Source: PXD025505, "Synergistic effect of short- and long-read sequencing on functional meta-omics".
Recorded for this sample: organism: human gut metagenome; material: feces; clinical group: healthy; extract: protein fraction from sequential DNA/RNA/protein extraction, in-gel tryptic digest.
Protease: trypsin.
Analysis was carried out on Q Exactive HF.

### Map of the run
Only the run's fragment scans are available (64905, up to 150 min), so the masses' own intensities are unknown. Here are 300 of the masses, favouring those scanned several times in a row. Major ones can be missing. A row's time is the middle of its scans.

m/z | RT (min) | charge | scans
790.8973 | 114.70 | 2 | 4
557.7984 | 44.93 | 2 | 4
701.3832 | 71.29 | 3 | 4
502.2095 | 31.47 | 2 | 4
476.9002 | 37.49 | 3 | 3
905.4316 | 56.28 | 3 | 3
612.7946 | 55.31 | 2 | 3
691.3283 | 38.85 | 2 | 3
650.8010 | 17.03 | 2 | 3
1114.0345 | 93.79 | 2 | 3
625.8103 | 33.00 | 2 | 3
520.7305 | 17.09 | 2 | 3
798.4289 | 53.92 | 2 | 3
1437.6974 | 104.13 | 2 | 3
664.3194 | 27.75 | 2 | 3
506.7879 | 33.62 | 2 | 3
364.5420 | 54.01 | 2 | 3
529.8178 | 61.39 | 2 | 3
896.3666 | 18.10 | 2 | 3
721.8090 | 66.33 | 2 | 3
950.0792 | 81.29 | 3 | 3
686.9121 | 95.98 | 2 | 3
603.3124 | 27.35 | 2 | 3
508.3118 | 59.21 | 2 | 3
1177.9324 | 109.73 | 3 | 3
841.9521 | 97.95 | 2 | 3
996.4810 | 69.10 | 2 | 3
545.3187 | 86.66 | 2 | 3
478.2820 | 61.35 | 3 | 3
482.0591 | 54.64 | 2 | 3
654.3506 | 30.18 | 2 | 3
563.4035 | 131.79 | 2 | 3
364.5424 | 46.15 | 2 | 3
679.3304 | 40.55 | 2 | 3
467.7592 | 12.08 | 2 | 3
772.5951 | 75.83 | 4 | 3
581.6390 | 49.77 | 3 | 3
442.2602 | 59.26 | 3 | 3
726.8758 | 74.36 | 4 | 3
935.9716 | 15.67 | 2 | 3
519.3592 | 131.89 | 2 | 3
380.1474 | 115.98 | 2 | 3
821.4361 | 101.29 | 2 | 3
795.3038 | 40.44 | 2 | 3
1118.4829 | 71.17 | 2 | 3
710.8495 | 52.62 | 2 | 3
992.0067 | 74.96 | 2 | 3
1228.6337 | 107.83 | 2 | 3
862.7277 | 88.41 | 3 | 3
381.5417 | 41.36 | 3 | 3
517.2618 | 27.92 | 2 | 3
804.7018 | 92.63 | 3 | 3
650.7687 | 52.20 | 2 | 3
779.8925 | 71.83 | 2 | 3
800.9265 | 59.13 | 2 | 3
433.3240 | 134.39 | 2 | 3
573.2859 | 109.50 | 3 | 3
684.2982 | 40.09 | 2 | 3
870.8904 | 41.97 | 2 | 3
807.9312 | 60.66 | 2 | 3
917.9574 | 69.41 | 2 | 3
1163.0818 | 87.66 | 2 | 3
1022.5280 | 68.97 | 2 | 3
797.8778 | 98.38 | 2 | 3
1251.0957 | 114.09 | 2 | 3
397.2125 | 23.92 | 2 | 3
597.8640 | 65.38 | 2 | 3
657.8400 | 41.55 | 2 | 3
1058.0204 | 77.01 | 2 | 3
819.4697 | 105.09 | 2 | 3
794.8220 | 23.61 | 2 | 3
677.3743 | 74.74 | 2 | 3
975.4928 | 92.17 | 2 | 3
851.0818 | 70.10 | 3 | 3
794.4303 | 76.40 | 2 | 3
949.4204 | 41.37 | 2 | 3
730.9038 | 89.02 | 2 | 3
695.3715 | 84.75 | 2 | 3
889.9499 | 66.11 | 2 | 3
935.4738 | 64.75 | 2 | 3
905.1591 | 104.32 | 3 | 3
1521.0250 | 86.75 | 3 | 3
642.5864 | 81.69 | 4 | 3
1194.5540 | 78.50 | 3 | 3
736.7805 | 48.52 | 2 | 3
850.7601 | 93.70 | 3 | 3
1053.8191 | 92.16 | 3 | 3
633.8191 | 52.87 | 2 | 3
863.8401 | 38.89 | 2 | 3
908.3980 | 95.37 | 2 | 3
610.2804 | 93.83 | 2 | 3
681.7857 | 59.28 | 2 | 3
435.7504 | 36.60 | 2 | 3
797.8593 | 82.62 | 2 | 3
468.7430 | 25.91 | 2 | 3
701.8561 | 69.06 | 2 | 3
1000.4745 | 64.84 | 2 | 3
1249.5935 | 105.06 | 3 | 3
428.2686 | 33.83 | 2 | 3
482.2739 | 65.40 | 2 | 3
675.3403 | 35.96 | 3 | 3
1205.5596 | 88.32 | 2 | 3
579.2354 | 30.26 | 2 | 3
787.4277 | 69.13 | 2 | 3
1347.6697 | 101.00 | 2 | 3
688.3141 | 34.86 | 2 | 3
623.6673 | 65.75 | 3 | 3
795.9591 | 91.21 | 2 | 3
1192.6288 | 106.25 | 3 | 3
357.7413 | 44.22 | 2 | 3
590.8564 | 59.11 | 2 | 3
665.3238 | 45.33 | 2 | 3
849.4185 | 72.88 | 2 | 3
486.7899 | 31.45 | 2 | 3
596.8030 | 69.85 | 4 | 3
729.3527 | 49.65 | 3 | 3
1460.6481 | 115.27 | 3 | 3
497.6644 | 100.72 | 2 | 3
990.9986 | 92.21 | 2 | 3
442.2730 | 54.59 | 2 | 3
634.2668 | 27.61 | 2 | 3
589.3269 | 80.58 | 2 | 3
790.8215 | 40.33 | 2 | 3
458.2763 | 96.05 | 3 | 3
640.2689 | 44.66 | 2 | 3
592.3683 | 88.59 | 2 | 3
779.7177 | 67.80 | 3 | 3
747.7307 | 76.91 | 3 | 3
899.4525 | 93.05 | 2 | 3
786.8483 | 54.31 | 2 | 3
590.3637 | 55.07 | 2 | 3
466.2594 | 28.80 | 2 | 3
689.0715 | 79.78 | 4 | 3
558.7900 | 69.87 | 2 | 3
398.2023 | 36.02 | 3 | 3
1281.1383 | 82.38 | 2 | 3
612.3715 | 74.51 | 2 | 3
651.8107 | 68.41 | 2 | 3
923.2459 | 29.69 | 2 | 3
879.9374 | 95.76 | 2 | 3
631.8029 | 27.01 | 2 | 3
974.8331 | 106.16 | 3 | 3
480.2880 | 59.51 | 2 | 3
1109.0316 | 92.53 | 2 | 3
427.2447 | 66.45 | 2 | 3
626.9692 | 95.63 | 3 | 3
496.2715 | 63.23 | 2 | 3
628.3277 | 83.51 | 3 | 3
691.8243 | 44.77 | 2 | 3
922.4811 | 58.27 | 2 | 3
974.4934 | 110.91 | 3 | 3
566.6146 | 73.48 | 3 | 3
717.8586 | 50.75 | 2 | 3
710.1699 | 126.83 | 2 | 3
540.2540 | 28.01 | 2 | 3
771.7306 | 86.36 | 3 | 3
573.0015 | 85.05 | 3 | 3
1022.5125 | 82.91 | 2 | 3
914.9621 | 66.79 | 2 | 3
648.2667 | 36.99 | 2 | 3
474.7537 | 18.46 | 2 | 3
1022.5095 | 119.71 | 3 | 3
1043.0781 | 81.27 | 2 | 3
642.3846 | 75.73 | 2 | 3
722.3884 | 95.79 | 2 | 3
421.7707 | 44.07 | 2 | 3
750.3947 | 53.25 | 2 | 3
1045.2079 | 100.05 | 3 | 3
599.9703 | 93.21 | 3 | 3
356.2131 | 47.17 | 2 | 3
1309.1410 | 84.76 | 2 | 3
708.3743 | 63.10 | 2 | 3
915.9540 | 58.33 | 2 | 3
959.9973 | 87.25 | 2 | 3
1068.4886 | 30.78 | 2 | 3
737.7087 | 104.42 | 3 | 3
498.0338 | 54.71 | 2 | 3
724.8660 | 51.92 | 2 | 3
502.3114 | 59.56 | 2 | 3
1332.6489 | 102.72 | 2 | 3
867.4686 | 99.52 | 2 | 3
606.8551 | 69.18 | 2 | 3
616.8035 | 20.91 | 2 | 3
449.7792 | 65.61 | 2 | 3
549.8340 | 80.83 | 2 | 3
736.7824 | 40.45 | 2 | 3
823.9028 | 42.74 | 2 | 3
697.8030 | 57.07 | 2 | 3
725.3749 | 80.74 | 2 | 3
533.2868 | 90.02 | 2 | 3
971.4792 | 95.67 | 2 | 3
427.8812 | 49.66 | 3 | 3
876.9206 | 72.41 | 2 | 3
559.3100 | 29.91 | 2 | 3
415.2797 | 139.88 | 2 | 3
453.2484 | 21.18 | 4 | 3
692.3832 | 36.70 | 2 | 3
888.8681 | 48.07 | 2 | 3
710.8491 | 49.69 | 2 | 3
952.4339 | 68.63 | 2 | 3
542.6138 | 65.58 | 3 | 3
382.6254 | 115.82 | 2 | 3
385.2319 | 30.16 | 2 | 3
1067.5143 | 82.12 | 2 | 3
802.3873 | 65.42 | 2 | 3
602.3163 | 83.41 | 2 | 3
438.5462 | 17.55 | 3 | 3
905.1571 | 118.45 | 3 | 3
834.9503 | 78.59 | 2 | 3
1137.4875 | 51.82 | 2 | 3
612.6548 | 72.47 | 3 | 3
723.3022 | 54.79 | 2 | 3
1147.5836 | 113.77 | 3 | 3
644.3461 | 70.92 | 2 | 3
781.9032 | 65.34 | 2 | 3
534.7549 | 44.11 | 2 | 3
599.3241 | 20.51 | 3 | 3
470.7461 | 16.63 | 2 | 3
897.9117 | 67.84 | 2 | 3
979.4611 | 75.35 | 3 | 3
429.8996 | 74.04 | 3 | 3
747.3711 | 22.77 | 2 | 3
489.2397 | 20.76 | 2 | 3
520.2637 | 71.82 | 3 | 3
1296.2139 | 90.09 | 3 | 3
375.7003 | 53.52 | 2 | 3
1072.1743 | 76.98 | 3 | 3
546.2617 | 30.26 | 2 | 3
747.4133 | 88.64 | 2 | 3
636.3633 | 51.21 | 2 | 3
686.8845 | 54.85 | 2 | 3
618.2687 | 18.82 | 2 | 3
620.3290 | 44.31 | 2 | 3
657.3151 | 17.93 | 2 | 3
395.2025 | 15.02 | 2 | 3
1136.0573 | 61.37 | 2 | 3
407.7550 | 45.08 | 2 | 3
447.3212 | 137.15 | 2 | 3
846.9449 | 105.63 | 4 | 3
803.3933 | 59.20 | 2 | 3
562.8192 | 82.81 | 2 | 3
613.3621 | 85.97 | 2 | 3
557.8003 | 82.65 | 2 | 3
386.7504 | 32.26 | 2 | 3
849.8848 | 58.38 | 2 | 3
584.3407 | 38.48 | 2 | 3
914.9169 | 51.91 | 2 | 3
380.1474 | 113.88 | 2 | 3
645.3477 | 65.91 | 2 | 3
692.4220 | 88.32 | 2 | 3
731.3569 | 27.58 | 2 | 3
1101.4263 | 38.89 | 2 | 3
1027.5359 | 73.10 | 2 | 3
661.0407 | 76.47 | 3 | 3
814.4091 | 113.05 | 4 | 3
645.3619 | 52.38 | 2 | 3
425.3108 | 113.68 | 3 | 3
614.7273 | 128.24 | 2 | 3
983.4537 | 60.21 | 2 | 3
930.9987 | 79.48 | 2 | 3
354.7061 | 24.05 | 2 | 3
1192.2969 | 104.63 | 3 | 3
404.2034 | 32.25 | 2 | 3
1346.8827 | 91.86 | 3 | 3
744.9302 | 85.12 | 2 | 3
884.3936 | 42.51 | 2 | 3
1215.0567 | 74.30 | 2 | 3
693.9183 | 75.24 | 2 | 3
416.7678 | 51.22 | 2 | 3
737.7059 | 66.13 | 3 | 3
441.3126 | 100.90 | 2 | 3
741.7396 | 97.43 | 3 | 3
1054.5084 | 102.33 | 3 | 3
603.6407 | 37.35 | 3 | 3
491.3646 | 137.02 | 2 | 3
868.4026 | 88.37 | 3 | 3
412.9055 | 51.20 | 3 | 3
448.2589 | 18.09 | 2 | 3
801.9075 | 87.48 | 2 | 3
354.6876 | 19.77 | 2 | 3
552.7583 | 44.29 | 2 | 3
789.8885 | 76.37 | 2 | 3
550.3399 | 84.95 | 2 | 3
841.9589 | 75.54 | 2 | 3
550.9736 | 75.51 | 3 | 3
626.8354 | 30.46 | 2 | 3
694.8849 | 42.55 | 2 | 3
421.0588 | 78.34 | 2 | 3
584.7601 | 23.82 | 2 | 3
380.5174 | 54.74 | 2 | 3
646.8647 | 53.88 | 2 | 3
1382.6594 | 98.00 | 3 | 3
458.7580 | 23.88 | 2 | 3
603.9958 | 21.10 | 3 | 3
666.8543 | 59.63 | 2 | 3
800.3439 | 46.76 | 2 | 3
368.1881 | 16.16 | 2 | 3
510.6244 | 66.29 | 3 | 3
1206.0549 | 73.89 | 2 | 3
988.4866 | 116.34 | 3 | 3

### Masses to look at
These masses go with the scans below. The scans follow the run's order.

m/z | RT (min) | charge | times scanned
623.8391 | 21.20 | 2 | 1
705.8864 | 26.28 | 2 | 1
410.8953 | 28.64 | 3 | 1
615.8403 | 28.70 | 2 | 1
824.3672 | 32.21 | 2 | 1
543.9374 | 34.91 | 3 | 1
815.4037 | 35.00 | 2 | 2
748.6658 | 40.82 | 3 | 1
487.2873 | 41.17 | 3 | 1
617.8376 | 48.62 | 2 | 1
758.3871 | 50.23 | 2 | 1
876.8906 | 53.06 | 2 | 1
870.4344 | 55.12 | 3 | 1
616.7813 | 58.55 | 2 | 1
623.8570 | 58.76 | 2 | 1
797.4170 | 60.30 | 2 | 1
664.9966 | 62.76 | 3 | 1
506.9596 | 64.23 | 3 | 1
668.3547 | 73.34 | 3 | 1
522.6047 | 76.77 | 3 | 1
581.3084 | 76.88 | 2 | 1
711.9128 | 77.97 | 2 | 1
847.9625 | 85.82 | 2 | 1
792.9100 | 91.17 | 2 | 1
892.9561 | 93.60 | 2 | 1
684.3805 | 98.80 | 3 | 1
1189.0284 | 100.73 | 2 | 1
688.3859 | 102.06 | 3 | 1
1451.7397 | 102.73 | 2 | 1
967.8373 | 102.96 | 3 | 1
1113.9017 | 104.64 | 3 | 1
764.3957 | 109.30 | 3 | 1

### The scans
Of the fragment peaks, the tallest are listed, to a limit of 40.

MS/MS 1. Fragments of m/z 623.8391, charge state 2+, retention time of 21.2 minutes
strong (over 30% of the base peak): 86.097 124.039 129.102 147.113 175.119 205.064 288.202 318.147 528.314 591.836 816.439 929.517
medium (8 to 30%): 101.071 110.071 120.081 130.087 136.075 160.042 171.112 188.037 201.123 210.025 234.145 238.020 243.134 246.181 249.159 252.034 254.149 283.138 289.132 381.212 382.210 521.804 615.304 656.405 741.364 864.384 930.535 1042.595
Match: GM[Oxidation]ILC[Carbamidomethyl]KPGQVK, 0.99
Fragment ions:
147.113: y1
246.181: y2
528.314: y5
656.405: y6
816.439: y7
929.517: y8
1042.595: y9
521.804: y9++
205.064: b2
318.147: b3
129.102: y1-H2O
130.087: y1-NH3
254.149: b3-CH4SO
591.836: precursor-CH4SO++
283.138: int. PGQ
289.132: int. C[Carbamidomethyl]K
382.210: int. PGQV
86.097: immonium L/I
101.071: immonium Q

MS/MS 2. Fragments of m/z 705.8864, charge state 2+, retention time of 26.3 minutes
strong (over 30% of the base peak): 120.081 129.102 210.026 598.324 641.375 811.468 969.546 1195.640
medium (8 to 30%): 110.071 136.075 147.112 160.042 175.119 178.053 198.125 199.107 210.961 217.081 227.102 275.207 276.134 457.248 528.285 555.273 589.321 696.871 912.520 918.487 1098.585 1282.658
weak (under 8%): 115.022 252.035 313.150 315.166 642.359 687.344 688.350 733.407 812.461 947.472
Match: KSPEGTGIIAGGPAR, 0.99
Fragment ions:
175.119: y1
457.248: y5
528.285: y6
641.375: y7
811.468: y9
912.520: y10
969.546: y11
1098.585: y12
1195.640: y13
598.324: y13++
1282.658: y14
589.321: y13-H2O++
198.125: b2-H2O
199.107: b2-NH3
696.871: precursor-H2O++
227.102: int. PE
555.273: int. PEGTGI

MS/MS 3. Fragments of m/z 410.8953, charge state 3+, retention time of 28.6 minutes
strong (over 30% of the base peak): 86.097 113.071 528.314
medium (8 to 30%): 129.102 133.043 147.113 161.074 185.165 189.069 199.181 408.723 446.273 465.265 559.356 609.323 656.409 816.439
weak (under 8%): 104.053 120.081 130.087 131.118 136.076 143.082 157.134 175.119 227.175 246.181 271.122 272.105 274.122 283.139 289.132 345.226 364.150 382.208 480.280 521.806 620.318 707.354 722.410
Against scan 1, this peptide measures about 16.00 Da lighter. Shared peaks include scan 1's y1, y2, y5, y6, y7 and y9++. Moved by the same mass: that scan's b2 to 189.069.
Match: GMILC[Carbamidomethyl]KPGQVK, 0.99
Fragment ions:
147.113: y1
246.181: y2
528.314: y5
656.409: y6
816.439: y7
408.723: y7++
465.265: y8++
521.806: y9++
189.069: b2
129.102: y1-H2O
130.087: y1-NH3
161.074: a2
199.181: int. IL-CO
227.175: int. IL
274.122: int. LC[Carbamidomethyl]
283.139: int. PGQ
289.132: int. C[Carbamidomethyl]K
382.208: int. PGQV
86.097: immonium L/I
104.053: immonium M
133.043: immonium C(cam)

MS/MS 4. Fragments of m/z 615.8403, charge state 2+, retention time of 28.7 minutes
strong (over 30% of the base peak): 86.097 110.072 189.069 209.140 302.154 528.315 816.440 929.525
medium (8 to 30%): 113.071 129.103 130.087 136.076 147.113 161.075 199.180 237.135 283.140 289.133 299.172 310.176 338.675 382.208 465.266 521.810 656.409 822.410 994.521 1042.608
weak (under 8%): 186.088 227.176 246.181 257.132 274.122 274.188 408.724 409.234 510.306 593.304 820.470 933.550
Same neutral mass as scan 3, at another charge and at about the same time. The peaks in common include scan 3's y1, y2, y5, y6, y7, y7++, y8++ and y9++.
Match: GMILC[Carbamidomethyl]KPGQVK, 0.99
Fragment ions:
147.113: y1
246.181: y2
528.315: y5
656.409: y6
816.440: y7
408.724: y7++
929.525: y8
465.266: y8++
1042.608: y9
521.810: y9++
189.069: b2
302.154: b3
129.103: y1-H2O
130.087: y1-NH3
161.075: a2
186.088: int. GQ
199.180: int. IL-CO
227.176: int. IL
274.122: int. LC[Carbamidomethyl]
283.140: int. PGQ
289.133: int. C[Carbamidomethyl]K
382.208: int. PGQV
86.097: immonium L/I

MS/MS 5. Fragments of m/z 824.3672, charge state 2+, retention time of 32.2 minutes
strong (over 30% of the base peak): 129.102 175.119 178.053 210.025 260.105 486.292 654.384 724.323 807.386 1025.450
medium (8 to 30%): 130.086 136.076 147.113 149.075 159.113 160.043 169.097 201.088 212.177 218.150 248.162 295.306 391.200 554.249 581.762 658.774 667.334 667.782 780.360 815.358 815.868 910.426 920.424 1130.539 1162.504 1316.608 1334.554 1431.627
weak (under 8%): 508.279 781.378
Match: AEIGDHDENIS[Formyl]YEK, 0.85
Fragment ions:
147.113: y1
554.249: y4
667.334: y5
781.378: y6
910.426: y7
1025.450: y8
1162.504: y9
581.762: y9++
1334.554: y11
667.782: y11++
724.323: y12++
201.088: b2
129.102: y1-H2O
130.086: y1-NH3
658.774: y11-H2O++
815.358: precursor-H2O++
136.076: immonium Y

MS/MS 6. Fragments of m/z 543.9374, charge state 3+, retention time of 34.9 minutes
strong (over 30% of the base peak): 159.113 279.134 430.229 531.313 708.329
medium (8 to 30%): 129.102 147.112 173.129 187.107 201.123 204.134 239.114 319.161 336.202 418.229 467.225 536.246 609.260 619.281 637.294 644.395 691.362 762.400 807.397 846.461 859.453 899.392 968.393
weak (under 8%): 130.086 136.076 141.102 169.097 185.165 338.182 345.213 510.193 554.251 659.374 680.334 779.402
Match: HTVESTEDSIIVDGK, 0.99
Fragment ions:
147.112: y1
204.134: y2
319.161: y3
418.229: y4
531.313: y5
644.395: y6
846.461: y8
239.114: b2
338.182: b3
467.225: b4
554.251: b5
129.102: y1-H2O
130.086: y1-NH3
187.107: y2-NH3
536.246: b5-H2O
637.294: b6-H2O
968.393: b9-H2O

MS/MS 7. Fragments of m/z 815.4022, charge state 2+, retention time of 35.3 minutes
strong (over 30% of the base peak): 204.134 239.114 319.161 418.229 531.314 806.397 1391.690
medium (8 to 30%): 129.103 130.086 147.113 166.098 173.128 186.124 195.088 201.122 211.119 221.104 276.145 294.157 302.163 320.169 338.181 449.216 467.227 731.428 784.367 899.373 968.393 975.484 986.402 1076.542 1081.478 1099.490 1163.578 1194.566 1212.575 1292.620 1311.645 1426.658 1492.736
Same neutral mass as scan 6, at another charge and at about the same time. Recurring here: that scan's b2, b3, b4, y1, y2, y3, y4 and y5.
Match: HTVESTEDSIIVDGK, 0.99
Fragment ions:
147.113: y1
204.134: y2
319.161: y3
418.229: y4
531.314: y5
731.428: y7
1076.542: y10
1163.578: y11
1292.620: y12
1391.690: y13
1492.736: y14
239.114: b2
338.181: b3
467.227: b4
899.373: b8
986.402: b9
1099.490: b10
1212.575: b11
1311.645: b12
1426.658: b13
129.103: y1-H2O
130.086: y1-NH3
186.124: y2-H2O
221.104: b2-H2O
320.169: b3-H2O
449.216: b4-H2O
968.393: b9-H2O
1081.478: b10-H2O
1194.566: b11-H2O
211.119: a2
806.397: precursor-H2O++
173.128: int. TV-CO
201.122: int. TV

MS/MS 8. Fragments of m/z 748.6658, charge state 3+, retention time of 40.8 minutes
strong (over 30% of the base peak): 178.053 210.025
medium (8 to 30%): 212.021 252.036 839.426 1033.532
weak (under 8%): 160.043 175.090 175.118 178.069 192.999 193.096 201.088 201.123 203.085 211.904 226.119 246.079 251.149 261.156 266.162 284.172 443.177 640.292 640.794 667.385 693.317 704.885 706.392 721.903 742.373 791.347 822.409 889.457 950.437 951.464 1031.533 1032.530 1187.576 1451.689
Match: MAEQAC[Carbamidomethyl]TTYGYQPSEELHK picked at isotope +1, 0.90
Fragment ions:
284.172: y2
742.373: y6
839.426: y7
1187.576: y10
1451.689: y12
203.085: b2
266.162: y2-H2O
175.090: a2

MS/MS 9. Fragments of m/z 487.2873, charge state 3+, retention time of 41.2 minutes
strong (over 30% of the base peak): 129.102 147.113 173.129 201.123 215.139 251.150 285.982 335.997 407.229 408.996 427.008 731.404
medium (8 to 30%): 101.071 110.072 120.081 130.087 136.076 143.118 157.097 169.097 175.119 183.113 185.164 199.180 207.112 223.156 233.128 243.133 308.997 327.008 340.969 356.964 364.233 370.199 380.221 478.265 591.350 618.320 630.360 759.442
Match: TVLHLHPALAPYK, 0.99
Fragment ions:
147.113: y1
407.229: y3
478.265: y4
591.350: y5
759.442: y7
380.221: y7++
201.123: b2
129.102: y1-H2O
130.087: y1-NH3
183.113: b2-H2O
173.129: a2
364.233: int. LHL
110.072: immonium H
136.076: immonium Y

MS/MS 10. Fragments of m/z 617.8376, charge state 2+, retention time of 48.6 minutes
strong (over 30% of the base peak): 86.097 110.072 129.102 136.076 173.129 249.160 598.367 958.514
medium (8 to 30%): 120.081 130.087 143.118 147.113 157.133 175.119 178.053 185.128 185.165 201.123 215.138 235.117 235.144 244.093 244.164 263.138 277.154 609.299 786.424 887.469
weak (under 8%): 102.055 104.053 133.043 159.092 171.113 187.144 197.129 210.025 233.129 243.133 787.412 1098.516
Match: YLATGMPVVQR, 0.99
Fragment ions:
175.119: y1
598.367: y5
786.424: y7
887.469: y8
958.514: y9
277.154: b2
249.160: a2
157.133: int. LA-CO
185.128: int. LA
197.129: int. PV
86.097: immonium L/I
104.053: immonium M
136.076: immonium Y

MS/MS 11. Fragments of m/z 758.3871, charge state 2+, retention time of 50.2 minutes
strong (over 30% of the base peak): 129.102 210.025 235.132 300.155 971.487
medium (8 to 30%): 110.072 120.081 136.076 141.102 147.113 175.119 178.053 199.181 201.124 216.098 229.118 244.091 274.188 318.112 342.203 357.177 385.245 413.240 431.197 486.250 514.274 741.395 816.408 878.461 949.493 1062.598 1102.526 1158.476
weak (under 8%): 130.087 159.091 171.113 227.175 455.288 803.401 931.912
Match: unknown
Part of the spectrum fits: EVLLLAHNLPQNR (2+), giving y1 175.119, b2 229.118, b3 342.203, b4 455.288, y4 514.274, y6 741.395, y7 878.461, y8 949.493

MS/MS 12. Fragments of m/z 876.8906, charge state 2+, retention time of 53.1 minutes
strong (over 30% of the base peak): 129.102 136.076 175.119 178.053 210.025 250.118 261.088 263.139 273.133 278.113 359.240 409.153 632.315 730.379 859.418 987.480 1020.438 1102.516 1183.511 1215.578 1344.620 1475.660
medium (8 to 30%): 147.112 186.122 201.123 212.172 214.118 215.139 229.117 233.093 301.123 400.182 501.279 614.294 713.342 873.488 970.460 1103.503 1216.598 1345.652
Match: NYMELDQEQQDAIR, 0.90
Fragment ions:
175.119: y1
359.240: y3
730.379: y6
859.418: y7
987.480: y8
1102.516: y9
1215.578: y10
1344.620: y11
1475.660: y12
278.113: b2
409.153: b3
713.342: y6-NH3
970.460: y8-NH3
261.088: b2-NH3
250.118: a2
201.123: int. LD-CO
229.117: int. LD
136.076: immonium Y

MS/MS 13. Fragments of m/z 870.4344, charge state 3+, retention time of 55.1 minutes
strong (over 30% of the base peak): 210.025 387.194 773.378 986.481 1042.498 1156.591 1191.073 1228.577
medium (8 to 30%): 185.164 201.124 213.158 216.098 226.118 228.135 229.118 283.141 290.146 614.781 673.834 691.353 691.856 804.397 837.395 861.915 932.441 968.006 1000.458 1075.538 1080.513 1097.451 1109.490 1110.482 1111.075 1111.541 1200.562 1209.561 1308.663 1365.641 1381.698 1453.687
Match: VEC[Carbamidomethyl]ATDRPIWPQGLNVPEKEDR, 0.90
Fragment ions:
290.146: y2
773.378: y6
387.194: y6++
986.481: y8
1156.591: y10
1381.698: y12
691.353: y12++
1075.538: y18++
1111.075: y19++
1191.073: y20++
229.118: b2
1042.498: b9
1228.577: b10
614.781: b10++
1453.687: b12
1209.561: b21-NH3++
201.124: a2
226.118: int. PQ
228.135: int. LN
283.141: int. PQG

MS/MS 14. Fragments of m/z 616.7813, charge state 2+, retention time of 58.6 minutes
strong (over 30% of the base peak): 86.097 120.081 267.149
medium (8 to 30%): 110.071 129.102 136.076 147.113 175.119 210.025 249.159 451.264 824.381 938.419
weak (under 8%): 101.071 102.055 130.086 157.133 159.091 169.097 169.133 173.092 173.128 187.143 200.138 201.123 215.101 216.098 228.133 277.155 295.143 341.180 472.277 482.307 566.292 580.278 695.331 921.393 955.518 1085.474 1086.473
Match: FFNEEDYIR, 0.98
Fragment ions:
175.119: y1
451.264: y3
566.292: y4
695.331: y5
824.381: y6
938.419: y7
1085.474: y8
295.143: b2
921.393: y7-NH3
267.149: a2
249.159: int. YI-CO
277.155: int. YI
86.097: immonium L/I
102.055: immonium E
120.081: immonium F
136.076: immonium Y
1086.473: y8 isotope

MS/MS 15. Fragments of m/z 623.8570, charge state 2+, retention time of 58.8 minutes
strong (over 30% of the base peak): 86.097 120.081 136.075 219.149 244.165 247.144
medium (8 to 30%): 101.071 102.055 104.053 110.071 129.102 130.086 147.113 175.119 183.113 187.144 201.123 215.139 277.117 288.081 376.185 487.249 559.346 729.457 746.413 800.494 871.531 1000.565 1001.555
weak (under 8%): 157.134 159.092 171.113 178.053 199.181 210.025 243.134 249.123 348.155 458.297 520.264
Match: VFEAAGITTLPK, 0.99
Fragment ions:
147.113: y1
244.165: y2
458.297: y4
559.346: y5
729.457: y7
800.494: y8
871.531: y9
1000.565: y10
247.144: b2
376.185: b3
129.102: y1-H2O
130.086: y1-NH3
219.149: a2
171.113: int. GI
187.144: int. IT-CO
215.139: int. IT
249.123: int. FE-CO
277.117: int. FE
348.155: int. FEA
86.097: immonium L/I
102.055: immonium E
120.081: immonium F

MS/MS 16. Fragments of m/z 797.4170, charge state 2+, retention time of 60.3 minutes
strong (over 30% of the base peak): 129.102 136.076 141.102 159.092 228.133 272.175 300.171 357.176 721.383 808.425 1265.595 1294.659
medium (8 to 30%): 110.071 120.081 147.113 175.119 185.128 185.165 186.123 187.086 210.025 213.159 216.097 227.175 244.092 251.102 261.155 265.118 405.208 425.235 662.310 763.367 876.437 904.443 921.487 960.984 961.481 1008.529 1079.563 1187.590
Match: IWGGTASISPYTVNK, 0.99
Fragment ions:
147.113: y1
261.155: y2
721.383: y6
808.425: y7
921.487: y8
1008.529: y9
1079.563: y10
1294.659: y13
300.171: b2
129.102: y1-H2O
272.175: a2
216.097: int. GGT
136.076: immonium Y
159.092: immonium W

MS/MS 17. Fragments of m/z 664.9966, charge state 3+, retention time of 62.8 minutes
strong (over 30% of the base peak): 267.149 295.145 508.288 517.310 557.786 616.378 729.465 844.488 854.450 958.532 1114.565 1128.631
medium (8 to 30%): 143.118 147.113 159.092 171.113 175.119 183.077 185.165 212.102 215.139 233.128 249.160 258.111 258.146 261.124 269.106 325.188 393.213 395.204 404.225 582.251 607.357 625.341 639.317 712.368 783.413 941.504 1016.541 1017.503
Match: FFYSGLYPYAASGHQGVK picked at isotope +1, 0.99
Fragment ions:
147.113: y1
625.341: y6
712.368: y7
783.413: y8
854.450: y9
1017.503: y10
1114.565: y11
557.786: y11++
639.317: y12++
295.145: b2
267.149: a2
258.146: int. SGL

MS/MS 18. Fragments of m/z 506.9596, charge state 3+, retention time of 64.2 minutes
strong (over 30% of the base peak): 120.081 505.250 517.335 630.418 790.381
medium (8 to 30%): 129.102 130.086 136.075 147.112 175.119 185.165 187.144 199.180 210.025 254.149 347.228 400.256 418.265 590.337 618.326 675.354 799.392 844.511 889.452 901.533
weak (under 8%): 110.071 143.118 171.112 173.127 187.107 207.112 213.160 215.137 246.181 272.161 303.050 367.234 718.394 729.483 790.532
Match: RYANIGDVIVATVK, 0.99
Fragment ions:
147.112: y1
246.181: y2
347.228: y3
418.265: y4
517.335: y5
630.418: y6
729.483: y7
844.511: y8
901.533: y9
505.250: b4
618.326: b5
675.354: b6
790.381: b7
889.452: b8
129.102: y1-H2O
130.086: y1-NH3
400.256: y4-H2O
590.337: a5
143.118: int. IG-CO
171.112: int. IG
185.165: int. VI-CO
213.160: int. VI
254.149: int. VAT-H2O
272.161: int. VAT
136.075: immonium Y

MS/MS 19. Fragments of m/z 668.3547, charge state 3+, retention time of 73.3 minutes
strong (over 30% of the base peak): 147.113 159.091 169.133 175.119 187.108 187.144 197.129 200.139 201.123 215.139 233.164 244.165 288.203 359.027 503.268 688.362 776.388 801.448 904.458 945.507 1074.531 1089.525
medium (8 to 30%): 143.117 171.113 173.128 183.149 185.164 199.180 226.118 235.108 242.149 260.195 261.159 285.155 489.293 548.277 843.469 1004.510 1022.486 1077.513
Match: IRDYIDQANIIVEGDLR, 0.50 / IRDYIDQANILVEGDLR, 0.50
Fragment ions (top candidate):
175.119: y1
288.203: y2
688.362: y6
801.448: y7
945.507: y16++
548.277: b4
776.388: b6
904.458: b7
1089.525: b9

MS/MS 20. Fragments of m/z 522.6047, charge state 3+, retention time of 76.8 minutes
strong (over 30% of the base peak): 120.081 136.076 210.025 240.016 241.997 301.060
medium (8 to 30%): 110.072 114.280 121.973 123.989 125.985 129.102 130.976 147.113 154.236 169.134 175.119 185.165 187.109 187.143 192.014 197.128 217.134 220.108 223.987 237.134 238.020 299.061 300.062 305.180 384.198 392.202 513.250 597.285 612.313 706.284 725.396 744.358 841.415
Match: VHFLDLPFYETGK, 0.99
Fragment ions:
147.113: y1
305.180: y3
597.285: y5
744.358: y6
841.415: y7
237.134: b2
384.198: b3
612.313: b5
725.396: b6
129.102: y1-H2O
187.109: y2-NH3
110.072: immonium H
120.081: immonium F
136.076: immonium Y

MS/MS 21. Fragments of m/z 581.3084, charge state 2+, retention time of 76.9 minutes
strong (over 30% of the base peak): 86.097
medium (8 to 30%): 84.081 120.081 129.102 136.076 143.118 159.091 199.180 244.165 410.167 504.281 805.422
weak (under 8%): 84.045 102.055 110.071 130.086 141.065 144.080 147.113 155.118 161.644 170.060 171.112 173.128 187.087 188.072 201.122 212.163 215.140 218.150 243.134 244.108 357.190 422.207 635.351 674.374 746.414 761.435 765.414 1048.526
Match: LGWMGIPYPK, 0.99
Fragment ions:
147.113: y1
244.165: y2
504.281: y4
674.374: y6
805.422: y7
1048.526: y9
171.112: b2
357.190: b3
129.102: y1-H2O
130.086: y1-NH3
143.118: a2
244.108: int. GW
84.081: immonium K-NH3
86.097: immonium L/I
136.076: immonium Y
159.091: immonium W

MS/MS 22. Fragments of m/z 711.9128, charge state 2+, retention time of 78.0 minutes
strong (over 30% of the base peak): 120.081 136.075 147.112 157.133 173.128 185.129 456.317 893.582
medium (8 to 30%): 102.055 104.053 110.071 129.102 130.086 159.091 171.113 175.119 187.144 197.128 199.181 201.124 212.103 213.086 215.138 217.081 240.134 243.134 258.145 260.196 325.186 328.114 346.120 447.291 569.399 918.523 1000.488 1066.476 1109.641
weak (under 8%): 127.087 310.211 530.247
Match: ALEDTPNLLPVLK, 0.99
Fragment ions:
147.112: y1
260.196: y2
456.317: y4
569.399: y5
893.582: y8
447.291: y8++
1109.641: y10
185.129: b2
530.247: b5
129.102: y1-H2O
130.086: y1-NH3
157.133: a2
197.128: int. PV
212.103: int. PN
215.138: int. LE-CO
217.081: int. DT
243.134: int. LE
310.211: int. LPV
325.186: int. PNL
102.055: immonium E

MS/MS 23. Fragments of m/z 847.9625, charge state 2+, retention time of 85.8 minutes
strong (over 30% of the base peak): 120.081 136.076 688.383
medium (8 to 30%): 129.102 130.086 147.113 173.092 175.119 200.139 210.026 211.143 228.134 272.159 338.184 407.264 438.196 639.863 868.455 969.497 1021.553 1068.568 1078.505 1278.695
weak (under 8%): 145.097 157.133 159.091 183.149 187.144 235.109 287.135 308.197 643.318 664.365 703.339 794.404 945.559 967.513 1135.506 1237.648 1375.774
Match: VGYPPLVTPFSQYVK, 0.90
Fragment ions:
147.113: y1
868.455: y7
969.497: y8
1068.568: y9
1278.695: y11
639.863: y11++
1375.774: y12
688.383: y12++
130.086: y1-NH3
129.102: a2
183.149: int. PL-CO
211.143: int. PL
235.109: int. FS
308.197: int. PPL
407.264: int. PPLV
120.081: immonium F
136.076: immonium Y

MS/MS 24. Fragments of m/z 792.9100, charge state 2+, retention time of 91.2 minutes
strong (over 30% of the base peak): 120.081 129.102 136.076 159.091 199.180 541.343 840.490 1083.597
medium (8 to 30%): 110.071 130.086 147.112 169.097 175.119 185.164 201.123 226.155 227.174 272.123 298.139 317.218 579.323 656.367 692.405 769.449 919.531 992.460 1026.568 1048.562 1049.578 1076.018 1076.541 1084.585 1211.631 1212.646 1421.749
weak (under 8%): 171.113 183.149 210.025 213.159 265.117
Match: VSEWGWAIDPVGLR, 0.99
Fragment ions:
175.119: y1
541.343: y5
656.367: y6
769.449: y7
840.490: y8
1026.568: y9
1083.597: y10
169.097: b2-H2O
298.139: b3-H2O
159.091: immonium W

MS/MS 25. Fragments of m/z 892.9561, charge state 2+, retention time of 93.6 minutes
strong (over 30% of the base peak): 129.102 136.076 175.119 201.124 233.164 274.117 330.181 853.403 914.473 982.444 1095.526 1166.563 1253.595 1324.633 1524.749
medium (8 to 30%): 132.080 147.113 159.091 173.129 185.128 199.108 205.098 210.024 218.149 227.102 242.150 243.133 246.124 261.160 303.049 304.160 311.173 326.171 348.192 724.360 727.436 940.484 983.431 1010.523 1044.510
Match: IFSIASALEEGYSIER, 0.99
Fragment ions:
175.119: y1
304.160: y2
724.360: y6
853.403: y7
982.444: y8
1095.526: y9
1166.563: y10
1253.595: y11
1324.633: y12
1524.749: y14
261.160: b2
348.192: b3
330.181: b3-H2O
233.164: a2
173.129: int. SI-CO
185.128: int. IA
201.124: int. SI
243.133: int. LE
136.076: immonium Y

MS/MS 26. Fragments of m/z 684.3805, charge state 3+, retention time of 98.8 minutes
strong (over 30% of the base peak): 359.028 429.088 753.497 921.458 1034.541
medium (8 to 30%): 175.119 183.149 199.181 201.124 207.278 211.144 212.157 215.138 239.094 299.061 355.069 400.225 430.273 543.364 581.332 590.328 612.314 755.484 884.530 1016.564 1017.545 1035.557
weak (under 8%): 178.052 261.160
Match: EHPLITTELMMPILGVVR picked at isotope +2, 0.90
Fragment ions:
175.119: y1
430.273: y4
543.364: y5
753.497: y7
884.530: y8
590.328: b5
921.458: b8
1034.541: b9
183.149: int. PL-CO
211.144: int. PL
215.138: int. IT

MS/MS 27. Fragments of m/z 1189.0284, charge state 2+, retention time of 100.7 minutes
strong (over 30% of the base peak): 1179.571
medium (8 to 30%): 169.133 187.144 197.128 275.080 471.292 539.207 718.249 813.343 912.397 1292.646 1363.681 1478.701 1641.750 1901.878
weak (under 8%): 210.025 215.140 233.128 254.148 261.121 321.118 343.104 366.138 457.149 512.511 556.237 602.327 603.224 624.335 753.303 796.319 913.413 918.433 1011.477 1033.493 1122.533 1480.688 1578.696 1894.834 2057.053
Match: EAC[Carbamidomethyl]NPYYDALPAVVQEYMDK picked at isotope +1, 0.90 / EAC[Carbamidomethyl]N[Deamidated]PYYDALPAVVQEYMDK, 0.05
Fragment ions (top candidate):
556.237: y4
813.343: y6
912.397: y7
1011.477: y8
1179.571: y10
1292.646: y11
1363.681: y12
1478.701: y13
1641.750: y14
1901.878: y16
539.207: y4-NH3
796.319: y6-NH3
343.104: b3-H2O
457.149: b4-H2O
718.249: b6-NH3
233.128: int. PY-CO
261.121: int. PY
275.080: int. C[Carbamidomethyl]N

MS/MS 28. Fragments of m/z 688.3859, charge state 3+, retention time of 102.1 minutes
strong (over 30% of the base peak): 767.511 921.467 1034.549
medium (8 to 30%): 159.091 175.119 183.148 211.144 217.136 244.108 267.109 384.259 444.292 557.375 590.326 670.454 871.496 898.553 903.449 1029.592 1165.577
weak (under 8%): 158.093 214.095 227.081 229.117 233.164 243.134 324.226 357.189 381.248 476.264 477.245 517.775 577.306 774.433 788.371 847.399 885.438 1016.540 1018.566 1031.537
Match: not identified

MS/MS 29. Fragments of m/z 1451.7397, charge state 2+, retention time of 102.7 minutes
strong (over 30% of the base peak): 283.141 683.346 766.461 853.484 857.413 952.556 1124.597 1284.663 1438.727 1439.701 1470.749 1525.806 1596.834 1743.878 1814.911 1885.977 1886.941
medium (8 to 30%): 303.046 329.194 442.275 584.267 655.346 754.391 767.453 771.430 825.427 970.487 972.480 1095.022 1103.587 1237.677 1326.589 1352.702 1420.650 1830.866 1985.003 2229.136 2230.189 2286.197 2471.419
Match: GYLPGQGPFVAAFASSNLGDVSPNILGPR picked at isotope +1, 0.90 / GYLPGQ[Deamidated]GPFVAAFASSNLGDVSPNILGPR, 0.05
Fragment ions (top candidate):
329.194: y3
442.275: y4
766.461: y7
853.484: y8
952.556: y9
1124.597: y11
1237.677: y12
1525.806: y15
1596.834: y16
1743.878: y17
1814.911: y18
1885.977: y19
2229.136: y22
2286.197: y23
1284.663: y26++
754.391: y15-H2O++
283.141: int. PGQ

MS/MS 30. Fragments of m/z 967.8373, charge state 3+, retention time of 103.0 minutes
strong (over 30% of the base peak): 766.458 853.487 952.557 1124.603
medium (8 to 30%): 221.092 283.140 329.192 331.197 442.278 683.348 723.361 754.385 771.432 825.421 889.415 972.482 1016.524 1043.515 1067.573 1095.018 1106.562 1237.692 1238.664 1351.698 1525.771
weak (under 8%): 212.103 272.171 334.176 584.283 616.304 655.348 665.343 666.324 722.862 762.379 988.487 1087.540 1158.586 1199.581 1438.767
Match: GYLPGQGPFVAAFASSNLGDVSPNILGPR, 0.99
Fragment ions:
272.171: y2
329.192: y3
442.278: y4
766.458: y7
853.487: y8
952.557: y9
1067.573: y10
1124.603: y11
1237.692: y12
1438.767: y14
1525.771: y15
221.092: b2
334.176: b3
616.304: b6
1016.524: b10
1087.540: b11
1158.586: b12
754.385: y15-H2O++
1106.562: y22-NH3++
212.103: int. PN
283.140: int. PGQ
584.283: int. PGQGPF

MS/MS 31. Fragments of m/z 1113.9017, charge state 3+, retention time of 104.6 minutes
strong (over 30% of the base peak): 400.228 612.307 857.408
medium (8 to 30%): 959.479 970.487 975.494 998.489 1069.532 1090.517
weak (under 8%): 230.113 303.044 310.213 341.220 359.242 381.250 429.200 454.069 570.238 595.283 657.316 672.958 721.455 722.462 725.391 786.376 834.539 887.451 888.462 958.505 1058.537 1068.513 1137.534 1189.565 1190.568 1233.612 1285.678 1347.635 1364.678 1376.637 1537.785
Match: LNIPIVAIVDTNC[Carbamidomethyl]NPDEIDYVIPGNDDAIR picked at isotope +1, 0.85
Fragment ions:
359.242: y3
857.408: y8
429.200: y8++
970.487: y9
1347.635: y12
341.220: b3
721.455: b7
834.539: b8
1537.785: b14
786.376: y14-H2O++
310.213: int. PIV
381.250: int. PIVA
570.238: int. PDEID
722.462: b7 isotope

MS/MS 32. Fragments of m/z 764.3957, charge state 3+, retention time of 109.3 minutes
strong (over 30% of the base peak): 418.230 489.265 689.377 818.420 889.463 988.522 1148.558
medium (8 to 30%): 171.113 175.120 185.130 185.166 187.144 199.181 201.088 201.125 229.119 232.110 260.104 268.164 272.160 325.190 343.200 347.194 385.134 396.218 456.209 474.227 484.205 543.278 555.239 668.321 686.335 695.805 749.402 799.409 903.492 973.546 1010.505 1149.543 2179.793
Match: EGTDVAIIATGLC[Carbamidomethyl]VAESLAAAEK picked at isotope +2, 0.90
Fragment ions:
347.194: y3
418.230: y4
489.265: y5
689.377: y7
818.420: y8
889.463: y9
988.522: y10
1148.558: y11
686.335: b7
799.409: b8
385.134: b4-H2O
484.205: b5-H2O
555.239: b6-H2O
668.321: b7-H2O
1010.505: b11-H2O
171.113: int. VA
201.088: int. AE
201.125: int. SL
232.110: int. C[Carbamidomethyl]V-CO
260.104: int. C[Carbamidomethyl]V
272.160: int. TGL

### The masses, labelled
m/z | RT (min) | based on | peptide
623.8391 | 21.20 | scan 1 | GM[Oxidation]ILC[Carbamidomethyl]KPGQVK
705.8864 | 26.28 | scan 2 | KSPEGTGIIAGGPAR
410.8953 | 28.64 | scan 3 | GMILC[Carbamidomethyl]KPGQVK
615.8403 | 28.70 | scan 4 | GMILC[Carbamidomethyl]KPGQVK
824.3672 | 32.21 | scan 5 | AEIGDHDENIS[Formyl]YEK
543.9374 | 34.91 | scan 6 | HTVESTEDSIIVDGK
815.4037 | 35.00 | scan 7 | HTVESTEDSIIVDGK
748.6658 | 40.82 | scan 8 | MAEQAC[Carbamidomethyl]TTYGYQPSEELHK picked at isotope +1
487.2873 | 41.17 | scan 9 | TVLHLHPALAPYK
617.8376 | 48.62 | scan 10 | YLATGMPVVQR
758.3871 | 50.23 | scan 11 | unlabelled
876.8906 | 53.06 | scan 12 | NYMELDQEQQDAIR
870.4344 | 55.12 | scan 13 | VEC[Carbamidomethyl]ATDRPIWPQGLNVPEKEDR
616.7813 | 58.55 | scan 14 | FFNEEDYIR
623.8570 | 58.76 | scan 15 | VFEAAGITTLPK
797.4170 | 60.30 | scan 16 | IWGGTASISPYTVNK
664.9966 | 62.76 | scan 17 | FFYSGLYPYAASGHQGVK picked at isotope +1
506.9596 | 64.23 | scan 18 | RYANIGDVIVATVK
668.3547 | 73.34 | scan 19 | IRDYIDQANIIVEGDLR (I or L uncertain)
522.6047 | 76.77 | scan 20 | VHFLDLPFYETGK
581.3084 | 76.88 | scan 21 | LGWMGIPYPK
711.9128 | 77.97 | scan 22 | ALEDTPNLLPVLK
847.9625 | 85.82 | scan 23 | VGYPPLVTPFSQYVK
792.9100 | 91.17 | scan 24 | VSEWGWAIDPVGLR
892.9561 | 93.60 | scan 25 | IFSIASALEEGYSIER
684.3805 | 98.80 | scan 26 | EHPLITTELMMPILGVVR picked at isotope +2
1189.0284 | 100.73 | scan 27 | EAC[Carbamidomethyl]NPYYDALPAVVQEYMDK picked at isotope +1
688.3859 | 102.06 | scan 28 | unlabelled
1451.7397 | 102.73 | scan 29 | GYLPGQGPFVAAFASSNLGDVSPNILGPR picked at isotope +1
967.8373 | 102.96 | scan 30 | GYLPGQGPFVAAFASSNLGDVSPNILGPR
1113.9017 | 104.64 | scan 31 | LNIPIVAIVDTNC[Carbamidomethyl]NPDEIDYVIPGNDDAIR picked at isotope +1
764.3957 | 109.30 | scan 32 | EGTDVAIIATGLC[Carbamidomethyl]VAESLAAAEK picked at isotope +2